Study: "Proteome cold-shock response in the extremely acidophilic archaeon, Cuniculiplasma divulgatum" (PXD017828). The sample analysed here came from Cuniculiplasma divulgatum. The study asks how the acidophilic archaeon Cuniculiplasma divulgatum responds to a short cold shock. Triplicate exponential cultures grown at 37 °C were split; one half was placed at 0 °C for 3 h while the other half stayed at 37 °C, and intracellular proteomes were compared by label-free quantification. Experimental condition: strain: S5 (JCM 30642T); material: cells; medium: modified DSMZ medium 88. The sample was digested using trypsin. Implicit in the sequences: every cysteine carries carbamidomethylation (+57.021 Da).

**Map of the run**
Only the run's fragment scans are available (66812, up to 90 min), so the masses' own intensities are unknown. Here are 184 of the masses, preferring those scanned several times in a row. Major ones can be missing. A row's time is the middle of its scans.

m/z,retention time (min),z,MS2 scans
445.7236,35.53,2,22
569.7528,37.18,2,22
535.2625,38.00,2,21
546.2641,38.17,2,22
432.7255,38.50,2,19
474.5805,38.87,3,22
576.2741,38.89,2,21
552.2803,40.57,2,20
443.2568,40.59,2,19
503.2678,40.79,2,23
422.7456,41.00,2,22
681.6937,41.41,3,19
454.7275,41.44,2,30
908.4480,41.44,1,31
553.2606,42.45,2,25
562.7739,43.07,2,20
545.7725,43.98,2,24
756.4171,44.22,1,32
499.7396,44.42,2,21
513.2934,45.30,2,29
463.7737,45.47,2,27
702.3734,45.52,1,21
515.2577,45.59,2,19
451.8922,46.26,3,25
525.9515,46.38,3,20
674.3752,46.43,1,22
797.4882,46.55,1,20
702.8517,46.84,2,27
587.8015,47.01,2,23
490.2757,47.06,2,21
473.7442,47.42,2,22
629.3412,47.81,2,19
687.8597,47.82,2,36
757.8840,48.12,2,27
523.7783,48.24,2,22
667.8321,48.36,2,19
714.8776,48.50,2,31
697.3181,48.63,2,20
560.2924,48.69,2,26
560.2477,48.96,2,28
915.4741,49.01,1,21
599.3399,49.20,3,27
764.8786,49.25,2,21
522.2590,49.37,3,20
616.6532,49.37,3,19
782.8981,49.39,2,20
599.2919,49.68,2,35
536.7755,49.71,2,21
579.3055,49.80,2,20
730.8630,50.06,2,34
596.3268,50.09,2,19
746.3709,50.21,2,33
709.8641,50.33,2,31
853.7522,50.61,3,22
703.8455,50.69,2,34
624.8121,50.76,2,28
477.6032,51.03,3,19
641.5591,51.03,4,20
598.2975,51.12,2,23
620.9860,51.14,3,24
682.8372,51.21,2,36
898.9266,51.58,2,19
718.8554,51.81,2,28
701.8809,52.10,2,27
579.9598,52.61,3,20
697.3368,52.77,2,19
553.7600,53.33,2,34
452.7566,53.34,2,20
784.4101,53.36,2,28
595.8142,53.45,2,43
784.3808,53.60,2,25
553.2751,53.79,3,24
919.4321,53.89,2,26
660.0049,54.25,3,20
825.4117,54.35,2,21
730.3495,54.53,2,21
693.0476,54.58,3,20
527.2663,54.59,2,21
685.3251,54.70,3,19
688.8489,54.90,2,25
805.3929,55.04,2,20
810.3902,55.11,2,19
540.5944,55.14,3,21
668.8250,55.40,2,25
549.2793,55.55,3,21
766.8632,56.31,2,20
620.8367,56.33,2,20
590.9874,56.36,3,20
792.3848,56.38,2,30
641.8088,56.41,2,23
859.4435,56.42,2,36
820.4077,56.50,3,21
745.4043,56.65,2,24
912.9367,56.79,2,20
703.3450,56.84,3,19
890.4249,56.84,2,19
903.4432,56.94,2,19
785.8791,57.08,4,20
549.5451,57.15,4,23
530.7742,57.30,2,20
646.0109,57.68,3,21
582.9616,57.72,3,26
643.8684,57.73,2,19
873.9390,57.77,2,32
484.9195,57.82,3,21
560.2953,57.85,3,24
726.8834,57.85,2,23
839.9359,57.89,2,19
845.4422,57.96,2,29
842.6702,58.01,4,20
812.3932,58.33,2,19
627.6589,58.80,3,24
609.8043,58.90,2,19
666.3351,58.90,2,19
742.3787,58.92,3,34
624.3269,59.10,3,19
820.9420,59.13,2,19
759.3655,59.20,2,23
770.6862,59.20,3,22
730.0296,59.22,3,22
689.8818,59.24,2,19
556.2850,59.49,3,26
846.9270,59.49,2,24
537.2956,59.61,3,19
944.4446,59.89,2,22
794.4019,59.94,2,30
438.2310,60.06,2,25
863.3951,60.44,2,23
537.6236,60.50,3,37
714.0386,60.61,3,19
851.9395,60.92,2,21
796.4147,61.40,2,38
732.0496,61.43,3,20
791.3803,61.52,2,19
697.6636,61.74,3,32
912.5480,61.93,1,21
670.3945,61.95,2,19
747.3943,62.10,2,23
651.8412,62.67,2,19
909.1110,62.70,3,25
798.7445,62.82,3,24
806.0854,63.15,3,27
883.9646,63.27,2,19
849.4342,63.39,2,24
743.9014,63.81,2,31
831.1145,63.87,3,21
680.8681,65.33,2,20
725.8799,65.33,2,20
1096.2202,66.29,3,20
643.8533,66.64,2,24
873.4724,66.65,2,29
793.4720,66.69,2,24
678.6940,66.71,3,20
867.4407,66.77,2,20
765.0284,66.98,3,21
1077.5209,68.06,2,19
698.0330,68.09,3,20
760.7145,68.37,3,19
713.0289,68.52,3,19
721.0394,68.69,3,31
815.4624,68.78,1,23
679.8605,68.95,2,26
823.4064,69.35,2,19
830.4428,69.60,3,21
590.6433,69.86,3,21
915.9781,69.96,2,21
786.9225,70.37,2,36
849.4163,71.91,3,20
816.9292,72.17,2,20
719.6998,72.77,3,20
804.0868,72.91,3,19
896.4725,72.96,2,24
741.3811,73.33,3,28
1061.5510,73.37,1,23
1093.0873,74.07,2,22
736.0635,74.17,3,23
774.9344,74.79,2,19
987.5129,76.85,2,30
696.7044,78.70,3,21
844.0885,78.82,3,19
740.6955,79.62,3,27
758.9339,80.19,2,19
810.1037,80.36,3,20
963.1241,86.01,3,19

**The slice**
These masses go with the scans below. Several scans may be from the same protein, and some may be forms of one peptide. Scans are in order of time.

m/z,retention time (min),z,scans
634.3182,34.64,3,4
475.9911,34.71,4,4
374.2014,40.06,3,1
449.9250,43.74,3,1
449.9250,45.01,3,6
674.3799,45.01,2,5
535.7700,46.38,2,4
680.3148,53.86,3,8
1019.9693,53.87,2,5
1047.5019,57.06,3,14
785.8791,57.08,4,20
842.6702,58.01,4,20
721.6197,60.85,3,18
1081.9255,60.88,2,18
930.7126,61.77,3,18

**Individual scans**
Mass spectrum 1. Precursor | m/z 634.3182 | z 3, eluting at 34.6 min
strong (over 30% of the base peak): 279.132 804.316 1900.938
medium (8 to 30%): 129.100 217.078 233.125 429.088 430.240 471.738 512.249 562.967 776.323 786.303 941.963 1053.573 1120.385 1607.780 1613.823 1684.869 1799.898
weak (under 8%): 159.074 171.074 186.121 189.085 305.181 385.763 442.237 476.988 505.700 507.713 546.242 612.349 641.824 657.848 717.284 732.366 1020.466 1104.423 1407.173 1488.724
Possible peptides:
1) TDADGKPYPTKN[Deamidated]GIHGTK (medium, 75%)
Ions assigned: a2 189.085; b2 217.078; y3 305.181; y4 442.237; y6 612.349; y10 1053.573; y15 1613.823; y16 1684.869; y17 1799.898; prec 1900.938

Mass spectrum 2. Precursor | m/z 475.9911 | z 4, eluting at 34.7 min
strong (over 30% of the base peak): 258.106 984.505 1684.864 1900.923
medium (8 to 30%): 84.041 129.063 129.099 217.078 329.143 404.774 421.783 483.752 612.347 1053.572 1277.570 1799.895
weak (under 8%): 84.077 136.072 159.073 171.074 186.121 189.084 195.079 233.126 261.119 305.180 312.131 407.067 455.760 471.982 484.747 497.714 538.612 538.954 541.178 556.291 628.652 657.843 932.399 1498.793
Possible peptides:
1) TDADGKPYPTKN[Deamidated]GIHGTK (medium, 70%)
Ions assigned: a2 189.084; b2 217.078; y3 305.180; y15(3+) 538.612; y6 612.347; y10 1053.572; y14 1498.793; y16 1684.864; y17 1799.895; prec 1900.923

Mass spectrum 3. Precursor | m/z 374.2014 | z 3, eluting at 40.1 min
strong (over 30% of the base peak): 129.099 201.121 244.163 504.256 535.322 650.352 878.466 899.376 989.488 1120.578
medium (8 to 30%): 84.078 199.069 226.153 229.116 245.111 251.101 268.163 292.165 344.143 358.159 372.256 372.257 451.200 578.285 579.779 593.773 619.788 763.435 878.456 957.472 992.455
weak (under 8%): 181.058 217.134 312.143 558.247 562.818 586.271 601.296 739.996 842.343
Possible peptides:
1) LEDLDYKPK (high, 99%)
Ions assigned: int(DL-CO) 201.121; y2-H2O 226.153; int(DL) 229.116; y2 244.163; y4(2+) 268.163; int(YK) 292.165; int(DLD) 344.143; b3 358.159; y3 372.257; y8(2+) 504.256; y4 535.322; b5 586.271; y5 650.352; y6 763.435; y7 878.466; b8-NH3 957.472; y8-H2O 989.488; prec 1120.578

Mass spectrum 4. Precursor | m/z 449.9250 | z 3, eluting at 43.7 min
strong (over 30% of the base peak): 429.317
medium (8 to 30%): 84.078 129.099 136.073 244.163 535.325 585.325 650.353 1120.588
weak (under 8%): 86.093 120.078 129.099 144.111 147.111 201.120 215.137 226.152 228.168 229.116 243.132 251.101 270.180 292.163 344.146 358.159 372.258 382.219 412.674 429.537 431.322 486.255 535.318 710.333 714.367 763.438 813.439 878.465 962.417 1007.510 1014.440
Compared with scan 3, this peptide measures about 227.17 Da heavier. Shared peaks include scan 3's y2, y3, y4, y5, y6 and y7. Shifted by that mass: that scan's b3 to 585.325 (b5 here), b5 to 813.439 (b7 here).
Possible peptides:
1) VKLEDLDYKPK (high, 99%)
Ions assigned: imm Y 136.073; y1 147.111; b2 228.168; y2 244.163; int(DLD) 344.146; int(LED) 358.159; y3 372.258; y6(2+) 382.219; int(KLED) 486.255; y4 535.325; b5 585.325; y5 650.353; y6 763.438; b7 813.439; y7 878.465; y8 1007.510; y9 1120.588

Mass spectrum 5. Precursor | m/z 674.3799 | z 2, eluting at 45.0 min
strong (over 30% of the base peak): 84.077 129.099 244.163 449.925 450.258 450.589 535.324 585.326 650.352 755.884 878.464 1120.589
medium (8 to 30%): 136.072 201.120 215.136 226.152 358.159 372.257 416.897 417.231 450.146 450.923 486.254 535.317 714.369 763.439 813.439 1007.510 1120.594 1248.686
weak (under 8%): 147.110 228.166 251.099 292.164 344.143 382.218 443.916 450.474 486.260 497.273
The same neutral mass as scan 4, in a different charge state. Shared peaks include scan 4's y3, y4, y5, y6, y6(2+), y7, y8 and y9.
Possible peptides:
1) VKLEDLDYKPK (high, 99%)
Ions assigned: y1 147.110; b2 228.166; y2 244.163; int(DLD) 344.143; int(LED) 358.159; y3 372.257; y6(2+) 382.218; int(KLED) 486.254; y4 535.324; b5 585.326; y5 650.352; y6 763.439; b7 813.439; y7 878.464; y8 1007.510; y9 1120.589; y10 1248.686

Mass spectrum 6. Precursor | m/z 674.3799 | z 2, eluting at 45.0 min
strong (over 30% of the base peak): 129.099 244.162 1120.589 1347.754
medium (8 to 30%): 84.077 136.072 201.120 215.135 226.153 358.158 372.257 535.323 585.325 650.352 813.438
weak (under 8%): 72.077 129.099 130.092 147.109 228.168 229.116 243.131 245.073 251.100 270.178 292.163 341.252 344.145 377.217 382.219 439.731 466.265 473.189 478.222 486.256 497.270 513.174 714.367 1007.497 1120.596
Same precursor as scan 5 and at about the same time. The peaks in common include that scan's y1, y2, y3, y4, y5, y6(2+), y8 and y9.
Possible peptides:
1) VKLEDLDYKPK (high, 99%)
Ions assigned: imm Y 136.072; y1 147.109; y2-H2O 226.153; b2 228.168; y2 244.162; b3 341.252; int(DLD) 344.145; int(LED) 358.158; y3 372.257; y6(2+) 382.219; y7(2+) 439.731; int(KLED) 486.256; y4 535.323; b5 585.325; y5 650.352; b7 813.438; y8 1007.497; y9 1120.589

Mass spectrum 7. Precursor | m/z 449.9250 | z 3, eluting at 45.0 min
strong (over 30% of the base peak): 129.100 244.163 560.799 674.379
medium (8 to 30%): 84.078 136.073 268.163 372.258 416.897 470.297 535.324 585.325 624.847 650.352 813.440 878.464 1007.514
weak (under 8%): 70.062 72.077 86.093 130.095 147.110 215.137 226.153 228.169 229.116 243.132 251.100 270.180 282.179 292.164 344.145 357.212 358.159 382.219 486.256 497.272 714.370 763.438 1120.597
The same precursor as scan 4. Recurring here: that scan's y3, y4, y5, y6, y6(2+), y7, y8 and y9.
Possible peptides:
1) VKLEDLDYKPK (high, 99%)
Ions assigned: imm Y 136.073; y1 147.110; b2 228.169; int(LE) 243.132; y2 244.163; y4(2+) 268.163; int(YK) 292.164; int(DLD) 344.145; int(LED) 358.159; y3 372.258; y6(2+) 382.219; y10(3+) 416.897; b4 470.297; int(KLED) 486.256; y4 535.324; y9(2+) 560.799; b5 585.325; y10(2+) 624.847; y5 650.352; prec(2+) 674.379; y6 763.438; b7 813.440; y7 878.464; y8 1007.514; y9 1120.597

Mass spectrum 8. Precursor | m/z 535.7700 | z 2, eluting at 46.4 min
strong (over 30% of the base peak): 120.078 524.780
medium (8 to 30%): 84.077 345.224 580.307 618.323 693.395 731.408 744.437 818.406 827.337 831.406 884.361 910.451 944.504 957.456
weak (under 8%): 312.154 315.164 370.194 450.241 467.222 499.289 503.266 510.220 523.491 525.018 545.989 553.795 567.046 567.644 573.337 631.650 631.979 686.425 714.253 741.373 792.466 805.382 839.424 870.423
Possible peptides:
1) ISELLTEHE (medium, 70%)
Ions assigned: b3-H2O 312.154; y6 741.373; y7 870.423; y8 957.456

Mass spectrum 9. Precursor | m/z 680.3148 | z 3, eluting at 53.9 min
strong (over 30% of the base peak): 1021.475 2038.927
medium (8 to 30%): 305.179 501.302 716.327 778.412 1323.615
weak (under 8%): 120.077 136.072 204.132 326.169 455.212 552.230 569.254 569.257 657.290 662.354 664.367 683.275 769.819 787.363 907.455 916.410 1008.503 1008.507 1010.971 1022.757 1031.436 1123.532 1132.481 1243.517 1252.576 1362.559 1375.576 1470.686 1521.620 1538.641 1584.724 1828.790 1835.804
Possible peptides:
1) PIDENFAEDTENYPVTGK (high, 99%)
Ions assigned: y2 204.132; y3 305.179; b3 326.169; b4 455.212; y5 501.302; b5-NH3 552.230; b5 569.257; y6 664.367; b6 716.327; y7 778.412; b7 787.363; y8 907.455; b8 916.410; y9 1008.503; b9 1031.436; y10 1123.532; b10 1132.481; b11-H2O 1243.517; y11 1252.576; y12 1323.615; b12 1375.576; y13 1470.686; b13-NH3 1521.620; b13 1538.641; y14 1584.724; y16 1828.790; b16 1835.804; prec 2038.927

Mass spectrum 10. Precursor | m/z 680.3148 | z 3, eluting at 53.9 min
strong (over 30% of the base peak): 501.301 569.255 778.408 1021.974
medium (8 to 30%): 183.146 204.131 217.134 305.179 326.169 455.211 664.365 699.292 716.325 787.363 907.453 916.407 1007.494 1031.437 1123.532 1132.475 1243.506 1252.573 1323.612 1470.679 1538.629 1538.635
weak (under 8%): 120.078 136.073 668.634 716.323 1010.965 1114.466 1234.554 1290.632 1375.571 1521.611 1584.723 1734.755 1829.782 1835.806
Same precursor as scan 9 and at about the same time. Shared peaks include scan 9's y6, y7, y8, y10, y11, y12, y13 and y14.
Possible peptides:
1) PIDENFAEDTENYPVTGK (high, 99%)
Ions assigned: imm Y 136.073; a2 183.146; y2 204.131; y3 305.179; b3 326.169; b4 455.211; y5 501.301; b5 569.255; y6 664.365; b6-NH3 699.292; b6 716.325; y7 778.408; b7 787.363; y8 907.453; b8 916.407; b9 1031.437; b10-H2O 1114.466; y10 1123.532; b10 1132.475; y11-H2O 1234.554; b11-H2O 1243.506; y11 1252.573; y12 1323.612; b12 1375.571; y13 1470.679; b13-NH3 1521.611; b13 1538.629; y14 1584.723; b15 1734.755; b16 1835.806

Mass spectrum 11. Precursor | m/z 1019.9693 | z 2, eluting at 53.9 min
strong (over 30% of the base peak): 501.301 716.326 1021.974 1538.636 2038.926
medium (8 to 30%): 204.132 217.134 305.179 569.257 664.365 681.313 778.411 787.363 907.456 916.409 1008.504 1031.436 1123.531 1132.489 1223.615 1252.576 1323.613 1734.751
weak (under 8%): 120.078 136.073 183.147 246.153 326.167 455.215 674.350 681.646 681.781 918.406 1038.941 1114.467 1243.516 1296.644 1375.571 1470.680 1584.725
The same neutral mass as scan 9, at another charge and at about the same time. The peaks in common include that scan's y7, y8, y9, y10, y11, y12, y13 and y14.
Possible peptides:
1) PIDENFAEDTENYPVTGK (high, 99%)
Ions assigned: a2 183.147; y2 204.132; y3 305.179; b3 326.167; b4 455.215; y5 501.301; b5 569.257; y6 664.365; b6 716.326; y7 778.411; b7 787.363; y8 907.456; b8 916.409; y9 1008.504; b9 1031.436; b10-H2O 1114.467; y10 1123.531; b10 1132.489; b11-H2O 1243.516; y11 1252.576; y12 1323.613; b12 1375.571; y13 1470.680; b13 1538.636; y14 1584.725; b15 1734.751; prec 2038.926

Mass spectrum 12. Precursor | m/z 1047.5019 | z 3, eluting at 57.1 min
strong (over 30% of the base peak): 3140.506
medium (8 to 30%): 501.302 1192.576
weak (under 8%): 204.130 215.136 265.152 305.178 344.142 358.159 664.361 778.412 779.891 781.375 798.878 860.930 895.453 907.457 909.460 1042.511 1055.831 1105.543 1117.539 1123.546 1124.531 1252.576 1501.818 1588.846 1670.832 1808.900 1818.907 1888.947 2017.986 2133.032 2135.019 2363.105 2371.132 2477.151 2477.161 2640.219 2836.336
Compared with scan 11, this peptide measures about 1101.56 Da heavier. The peaks in common include scan 11's y3, y5, y6, y7, y8, y10 and y11. Moved by the same mass: that scan's b5 to 1670.832 (b14 here), b7 to 1888.947 (b16 here), b8 to 2017.986 (b17 here), b9 to 2133.032 (b18 here), b12 to 2477.151 (b21 here).
Possible peptides:
1) LEDLDYKPKPIDENFAEDTENYPVTGK (fairly high, 90%)
Ions assigned: a2 215.136; y3 305.178; b3 358.159; y5 501.302; y6 664.361; y7 778.412; y8 907.457; b15(2+) 909.460; b19(2+) 1117.539; y10 1123.546; y11 1252.576; b14 1670.832; b16 1888.947; b17 2017.986; b18 2133.032; b20 2363.105; b21 2477.151; b22 2640.219; b24 2836.336; prec 3140.506

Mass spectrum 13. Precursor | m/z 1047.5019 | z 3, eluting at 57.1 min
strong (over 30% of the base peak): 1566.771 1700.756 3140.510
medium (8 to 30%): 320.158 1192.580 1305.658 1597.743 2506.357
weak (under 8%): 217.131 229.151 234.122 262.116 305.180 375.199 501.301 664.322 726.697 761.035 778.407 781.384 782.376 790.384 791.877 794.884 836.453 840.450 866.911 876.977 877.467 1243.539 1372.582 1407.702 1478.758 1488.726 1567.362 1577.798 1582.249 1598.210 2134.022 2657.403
The same precursor as scan 12 and at about the same time. Recurring here: scan 12's y3, y5 and y7.
Possible peptides:
1) LEDLDYKPKPIDENFAEDTENYPVTGK (low, 60%)
Ions assigned: y3 305.180; y5 501.301; y7 778.407; prec 3140.510

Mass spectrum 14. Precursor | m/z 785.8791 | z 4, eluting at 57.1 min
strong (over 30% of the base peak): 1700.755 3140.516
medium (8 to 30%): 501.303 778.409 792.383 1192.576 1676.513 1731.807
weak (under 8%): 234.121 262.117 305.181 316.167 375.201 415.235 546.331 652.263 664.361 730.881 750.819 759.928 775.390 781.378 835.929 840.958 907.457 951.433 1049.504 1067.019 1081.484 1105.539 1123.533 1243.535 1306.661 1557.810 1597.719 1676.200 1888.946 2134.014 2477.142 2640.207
Same neutral mass as scan 12, in a different charge state and at about the same time. The peaks in common include that scan's b21, b22, y3, y5, y6, y7, y8 and y10.
Possible peptides:
1) LEDLDYKPKPIDENFAEDTENYPVTGK (fairly high, 90%)
Ions assigned: y3 305.181; y5 501.303; y6 664.361; y7 778.409; prec-H2O(4+) 781.378; b14(2+) 835.929; y8 907.457; b18(2+) 1067.019; y10 1123.533; b16 1888.946; b21 2477.142; b22 2640.207; prec 3140.516

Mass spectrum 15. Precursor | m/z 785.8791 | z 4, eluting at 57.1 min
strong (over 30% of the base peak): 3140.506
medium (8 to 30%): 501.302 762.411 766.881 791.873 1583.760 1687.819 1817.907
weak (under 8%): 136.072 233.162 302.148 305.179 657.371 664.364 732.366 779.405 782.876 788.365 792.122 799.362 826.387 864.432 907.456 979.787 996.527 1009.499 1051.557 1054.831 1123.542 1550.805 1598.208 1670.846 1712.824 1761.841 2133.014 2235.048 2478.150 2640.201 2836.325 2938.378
Same precursor as scan 14 and at about the same time. Shared peaks include that scan's b22, y3, y5, y6, y8 and y10.
Possible peptides:
1) LEDLDYKPKPIDENFAEDTENYPVTGK (fairly high, 90%)
Ions assigned: y3 305.179; y5 501.302; y6 664.364; b20(3+) 788.365; b21(3+) 826.387; y8 907.456; b25(3+) 979.787; b17(2+) 1009.499; y10 1123.542; b14 1670.846; b15 1817.907; b18 2133.014; b22 2640.201; b24 2836.325; prec 3140.506

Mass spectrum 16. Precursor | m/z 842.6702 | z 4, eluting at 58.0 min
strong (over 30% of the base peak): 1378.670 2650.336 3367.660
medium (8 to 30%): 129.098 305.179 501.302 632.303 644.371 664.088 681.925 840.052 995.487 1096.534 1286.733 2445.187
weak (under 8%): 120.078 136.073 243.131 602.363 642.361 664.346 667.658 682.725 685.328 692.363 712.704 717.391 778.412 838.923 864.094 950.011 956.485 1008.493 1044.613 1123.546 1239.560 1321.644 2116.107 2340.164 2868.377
Against scan 14, the neutral mass is about 227.16 Da heavier. Recurring here: scan 14's y3, y5, y7 and y10. Moved by the same mass: scan 14's b16 to 2116.107 (b18 here).
Possible peptides:
1) VKLEDLDYKPKPIDENFAEDTENYPVTGK (low, 60%)
Ions assigned: imm Y 136.073; y3 305.179; y5 501.302; y7 778.412; b22(3+) 864.094; y9 1008.493; y10 1123.546; b18 2116.107; prec 3367.660

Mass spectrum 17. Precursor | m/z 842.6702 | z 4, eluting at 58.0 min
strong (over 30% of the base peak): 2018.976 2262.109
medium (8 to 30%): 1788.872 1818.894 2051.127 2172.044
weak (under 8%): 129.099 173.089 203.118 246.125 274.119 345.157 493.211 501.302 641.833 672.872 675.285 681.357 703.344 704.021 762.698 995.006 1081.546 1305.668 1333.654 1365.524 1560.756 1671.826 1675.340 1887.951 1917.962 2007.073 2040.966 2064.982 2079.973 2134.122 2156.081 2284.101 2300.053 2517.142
Possible peptides:
1) VKLEDLDYKPKPIDENFAEDTENYPVTGK (low, 60%)
Ions assigned: y5 501.302

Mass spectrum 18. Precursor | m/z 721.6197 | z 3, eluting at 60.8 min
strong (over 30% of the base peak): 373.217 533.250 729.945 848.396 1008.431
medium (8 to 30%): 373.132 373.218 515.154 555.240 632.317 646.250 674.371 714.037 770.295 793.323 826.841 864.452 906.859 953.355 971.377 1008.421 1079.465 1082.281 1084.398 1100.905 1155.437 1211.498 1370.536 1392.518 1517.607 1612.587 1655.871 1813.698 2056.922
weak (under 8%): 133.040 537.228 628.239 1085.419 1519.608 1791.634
Possible peptides:
1) ENECIFCMACESVCPTR (high, 99%)
Ions assigned: b3 373.132; y3 373.218; b4-H2O 515.154; y4 533.250; b5-H2O 628.239; y5 632.317; b5 646.250; b6 793.323; y7 848.396; b7 953.355; y8 1008.421; y9 1079.465; b8 1084.398; b9 1155.437; y11 1370.536; y12 1517.607; b13-H2O 1612.587

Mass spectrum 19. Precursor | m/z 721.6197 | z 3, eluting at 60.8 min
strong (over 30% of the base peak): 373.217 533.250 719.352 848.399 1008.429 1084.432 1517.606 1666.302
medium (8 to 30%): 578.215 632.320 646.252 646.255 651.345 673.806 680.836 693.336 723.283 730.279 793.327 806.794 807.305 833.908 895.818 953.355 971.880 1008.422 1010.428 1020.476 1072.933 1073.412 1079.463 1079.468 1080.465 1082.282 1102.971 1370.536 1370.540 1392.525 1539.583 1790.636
The same precursor as scan 18 and at about the same time. Recurring here: scan 18's y3, y4, y5, y7, y8, y9, y11 and y12.
Possible peptides:
1) ENECIFCMACESVCPTR (high, 99%)
Ions assigned: y3 373.217; y4 533.250; y5 632.320; b5 646.252; y6 719.352; b6 793.327; y7 848.399; b7 953.355; y8 1008.422; y9 1079.463; y11 1370.536; y12 1517.606; b14 1790.636

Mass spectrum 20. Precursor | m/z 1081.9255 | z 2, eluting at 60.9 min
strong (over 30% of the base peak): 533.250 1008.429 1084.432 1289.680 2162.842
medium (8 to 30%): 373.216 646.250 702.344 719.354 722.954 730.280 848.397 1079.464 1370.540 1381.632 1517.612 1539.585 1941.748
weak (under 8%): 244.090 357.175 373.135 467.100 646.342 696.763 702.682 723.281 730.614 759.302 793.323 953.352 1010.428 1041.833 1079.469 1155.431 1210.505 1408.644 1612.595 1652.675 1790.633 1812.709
The same neutral mass as scan 18, at another charge and at about the same time. The peaks in common include that scan's b9, y3, y4, y7, y8, y9, y11 and y12.
Possible peptides:
1) ENECIFCMACESVCPTR (high, 99%)
Ions assigned: b2 244.090; b3 373.135; y3 373.216; y4 533.250; b5 646.250; y6 719.354; y12(2+) 759.302; b6 793.323; y7 848.397; b7 953.352; y8 1008.429; y9 1079.464; b9 1155.431; y10 1210.505; y11 1370.540; y12 1517.612; b13-H2O 1612.595; b14 1790.633; prec 2162.842

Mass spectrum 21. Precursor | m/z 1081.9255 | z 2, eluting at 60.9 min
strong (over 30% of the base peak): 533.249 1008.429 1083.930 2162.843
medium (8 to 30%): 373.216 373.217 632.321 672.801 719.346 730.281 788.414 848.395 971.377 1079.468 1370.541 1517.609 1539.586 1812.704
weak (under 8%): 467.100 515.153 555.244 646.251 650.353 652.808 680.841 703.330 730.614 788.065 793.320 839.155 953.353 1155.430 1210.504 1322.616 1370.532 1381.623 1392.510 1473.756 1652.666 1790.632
Same precursor as scan 20 and at about the same time. The peaks in common include scan 20's y4, y6, y7, y8, y9, y10, y11 and y12.
Possible peptides:
1) ENECIFCMACESVCPTR (high, 99%)
Ions assigned: y3 373.217; b4-H2O 515.153; y4 533.249; y5 632.321; b5 646.251; y6 719.346; b6 793.320; y7 848.395; b7 953.353; y8 1008.429; y9 1079.468; b9 1155.430; y10 1210.504; y11 1370.532; y12 1517.609; b14 1790.632; prec 2162.843

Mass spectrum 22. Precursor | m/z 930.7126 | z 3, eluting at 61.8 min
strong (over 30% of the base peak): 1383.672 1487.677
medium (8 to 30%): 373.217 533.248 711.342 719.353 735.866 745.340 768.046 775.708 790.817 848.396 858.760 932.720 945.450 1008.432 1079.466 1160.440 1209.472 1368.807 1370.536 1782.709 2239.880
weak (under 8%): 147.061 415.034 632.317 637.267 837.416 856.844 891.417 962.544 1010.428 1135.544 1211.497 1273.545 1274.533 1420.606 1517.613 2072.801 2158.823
Compared with scan 18, this peptide measures about 627.28 Da heavier. Recurring here: that scan's y3, y4, y5, y7, y8, y9, y11 and y12. Shifted by that mass: scan 18's b5 to 1273.545 (b10 here), b6 to 1420.606 (b11 here), b9 to 1782.709 (b14 here).
Possible peptides:
1) CDPVRENECIFCMACESVCPTR (high, 99%)
Ions assigned: y3 373.217; y4 533.248; y5 632.317; b10(2+) 637.267; y6 719.353; b12(2+) 790.817; y7 848.396; y8 1008.432; y9 1079.466; b9 1160.440; b19(2+) 1209.472; b10 1273.545; y11 1370.536; b11 1420.606; y12 1517.613; b14 1782.709; b17 2158.823; b18-H2O 2239.880

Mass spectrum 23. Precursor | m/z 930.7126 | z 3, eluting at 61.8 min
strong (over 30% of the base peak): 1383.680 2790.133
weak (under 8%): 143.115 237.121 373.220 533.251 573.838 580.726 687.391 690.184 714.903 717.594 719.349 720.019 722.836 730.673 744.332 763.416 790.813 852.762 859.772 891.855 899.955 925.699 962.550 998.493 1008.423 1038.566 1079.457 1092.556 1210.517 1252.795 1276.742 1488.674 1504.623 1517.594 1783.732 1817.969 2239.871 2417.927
Same precursor as scan 22 and at about the same time. Shared peaks include that scan's b12(2+), y3, y4, y6, y8, y9 and y12.
Possible peptides:
1) CDPVRENECIFCMACESVCPTR (fairly high, 90%)
Ions assigned: y3 373.220; y4 533.251; b9(2+) 580.726; y6 719.349; b12(2+) 790.813; b14(2+) 891.855; y8 1008.423; y9 1079.457; y10 1210.517; y12 1517.594; b18-H2O 2239.871; b19 2417.927; prec 2790.133

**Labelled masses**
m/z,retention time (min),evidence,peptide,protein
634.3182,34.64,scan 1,TDADGKPYPTKN[Deamidated]GIHGTK (uncertain),"Zinc-containing ferredoxin (A0A1N5SNY9), if the peptide is right"
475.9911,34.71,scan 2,TDADGKPYPTKN[Deamidated]GIHGTK (uncertain),"Zinc-containing ferredoxin (A0A1N5SNY9), if the peptide is right"
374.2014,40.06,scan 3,LEDLDYKPK,Zinc-containing ferredoxin (A0A1N5SNY9)
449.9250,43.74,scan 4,VKLEDLDYKPK,Zinc-containing ferredoxin (A0A1N5SNY9)
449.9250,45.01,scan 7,VKLEDLDYKPK,Zinc-containing ferredoxin (A0A1N5SNY9)
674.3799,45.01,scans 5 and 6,VKLEDLDYKPK,Zinc-containing ferredoxin (A0A1N5SNY9)
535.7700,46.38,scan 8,ISELLTEHE (uncertain),"phenylalanine--tRNA ligase (A0A1R4A825), if the peptide is right"
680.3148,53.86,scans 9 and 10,PIDENFAEDTENYPVTGK,Zinc-containing ferredoxin (A0A1N5SNY9)
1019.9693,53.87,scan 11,PIDENFAEDTENYPVTGK,Zinc-containing ferredoxin (A0A1N5SNY9)
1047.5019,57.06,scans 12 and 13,LEDLDYKPKPIDENFAEDTENYPVTGK,Zinc-containing ferredoxin (A0A1N5SNY9)
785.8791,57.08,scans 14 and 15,LEDLDYKPKPIDENFAEDTENYPVTGK,Zinc-containing ferredoxin (A0A1N5SNY9)
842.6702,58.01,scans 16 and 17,VKLEDLDYKPKPIDENFAEDTENYPVTGK (uncertain),"Zinc-containing ferredoxin (A0A1N5SNY9), if the peptide is right"
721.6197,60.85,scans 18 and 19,ENECIFCMACESVCPTR,Zinc-containing ferredoxin (A0A1N5SNY9)
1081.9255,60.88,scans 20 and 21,ENECIFCMACESVCPTR,Zinc-containing ferredoxin (A0A1N5SNY9)
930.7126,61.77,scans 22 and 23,CDPVRENECIFCMACESVCPTR,Zinc-containing ferredoxin (A0A1N5SNY9)

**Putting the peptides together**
- Scans 3, 4, 5, 6, 7, 9, 10, 11, 12, 14, 15, 18, 19, 20, 21, 22 and 23: 6 peptides of Zinc-containing ferredoxin (CPM_0273, A0A1N5SNY9). These scans cover residues 2-30 and 116-137 of its 143 residues. Scans 1, 2, 13, 16 and 17 may belong here too.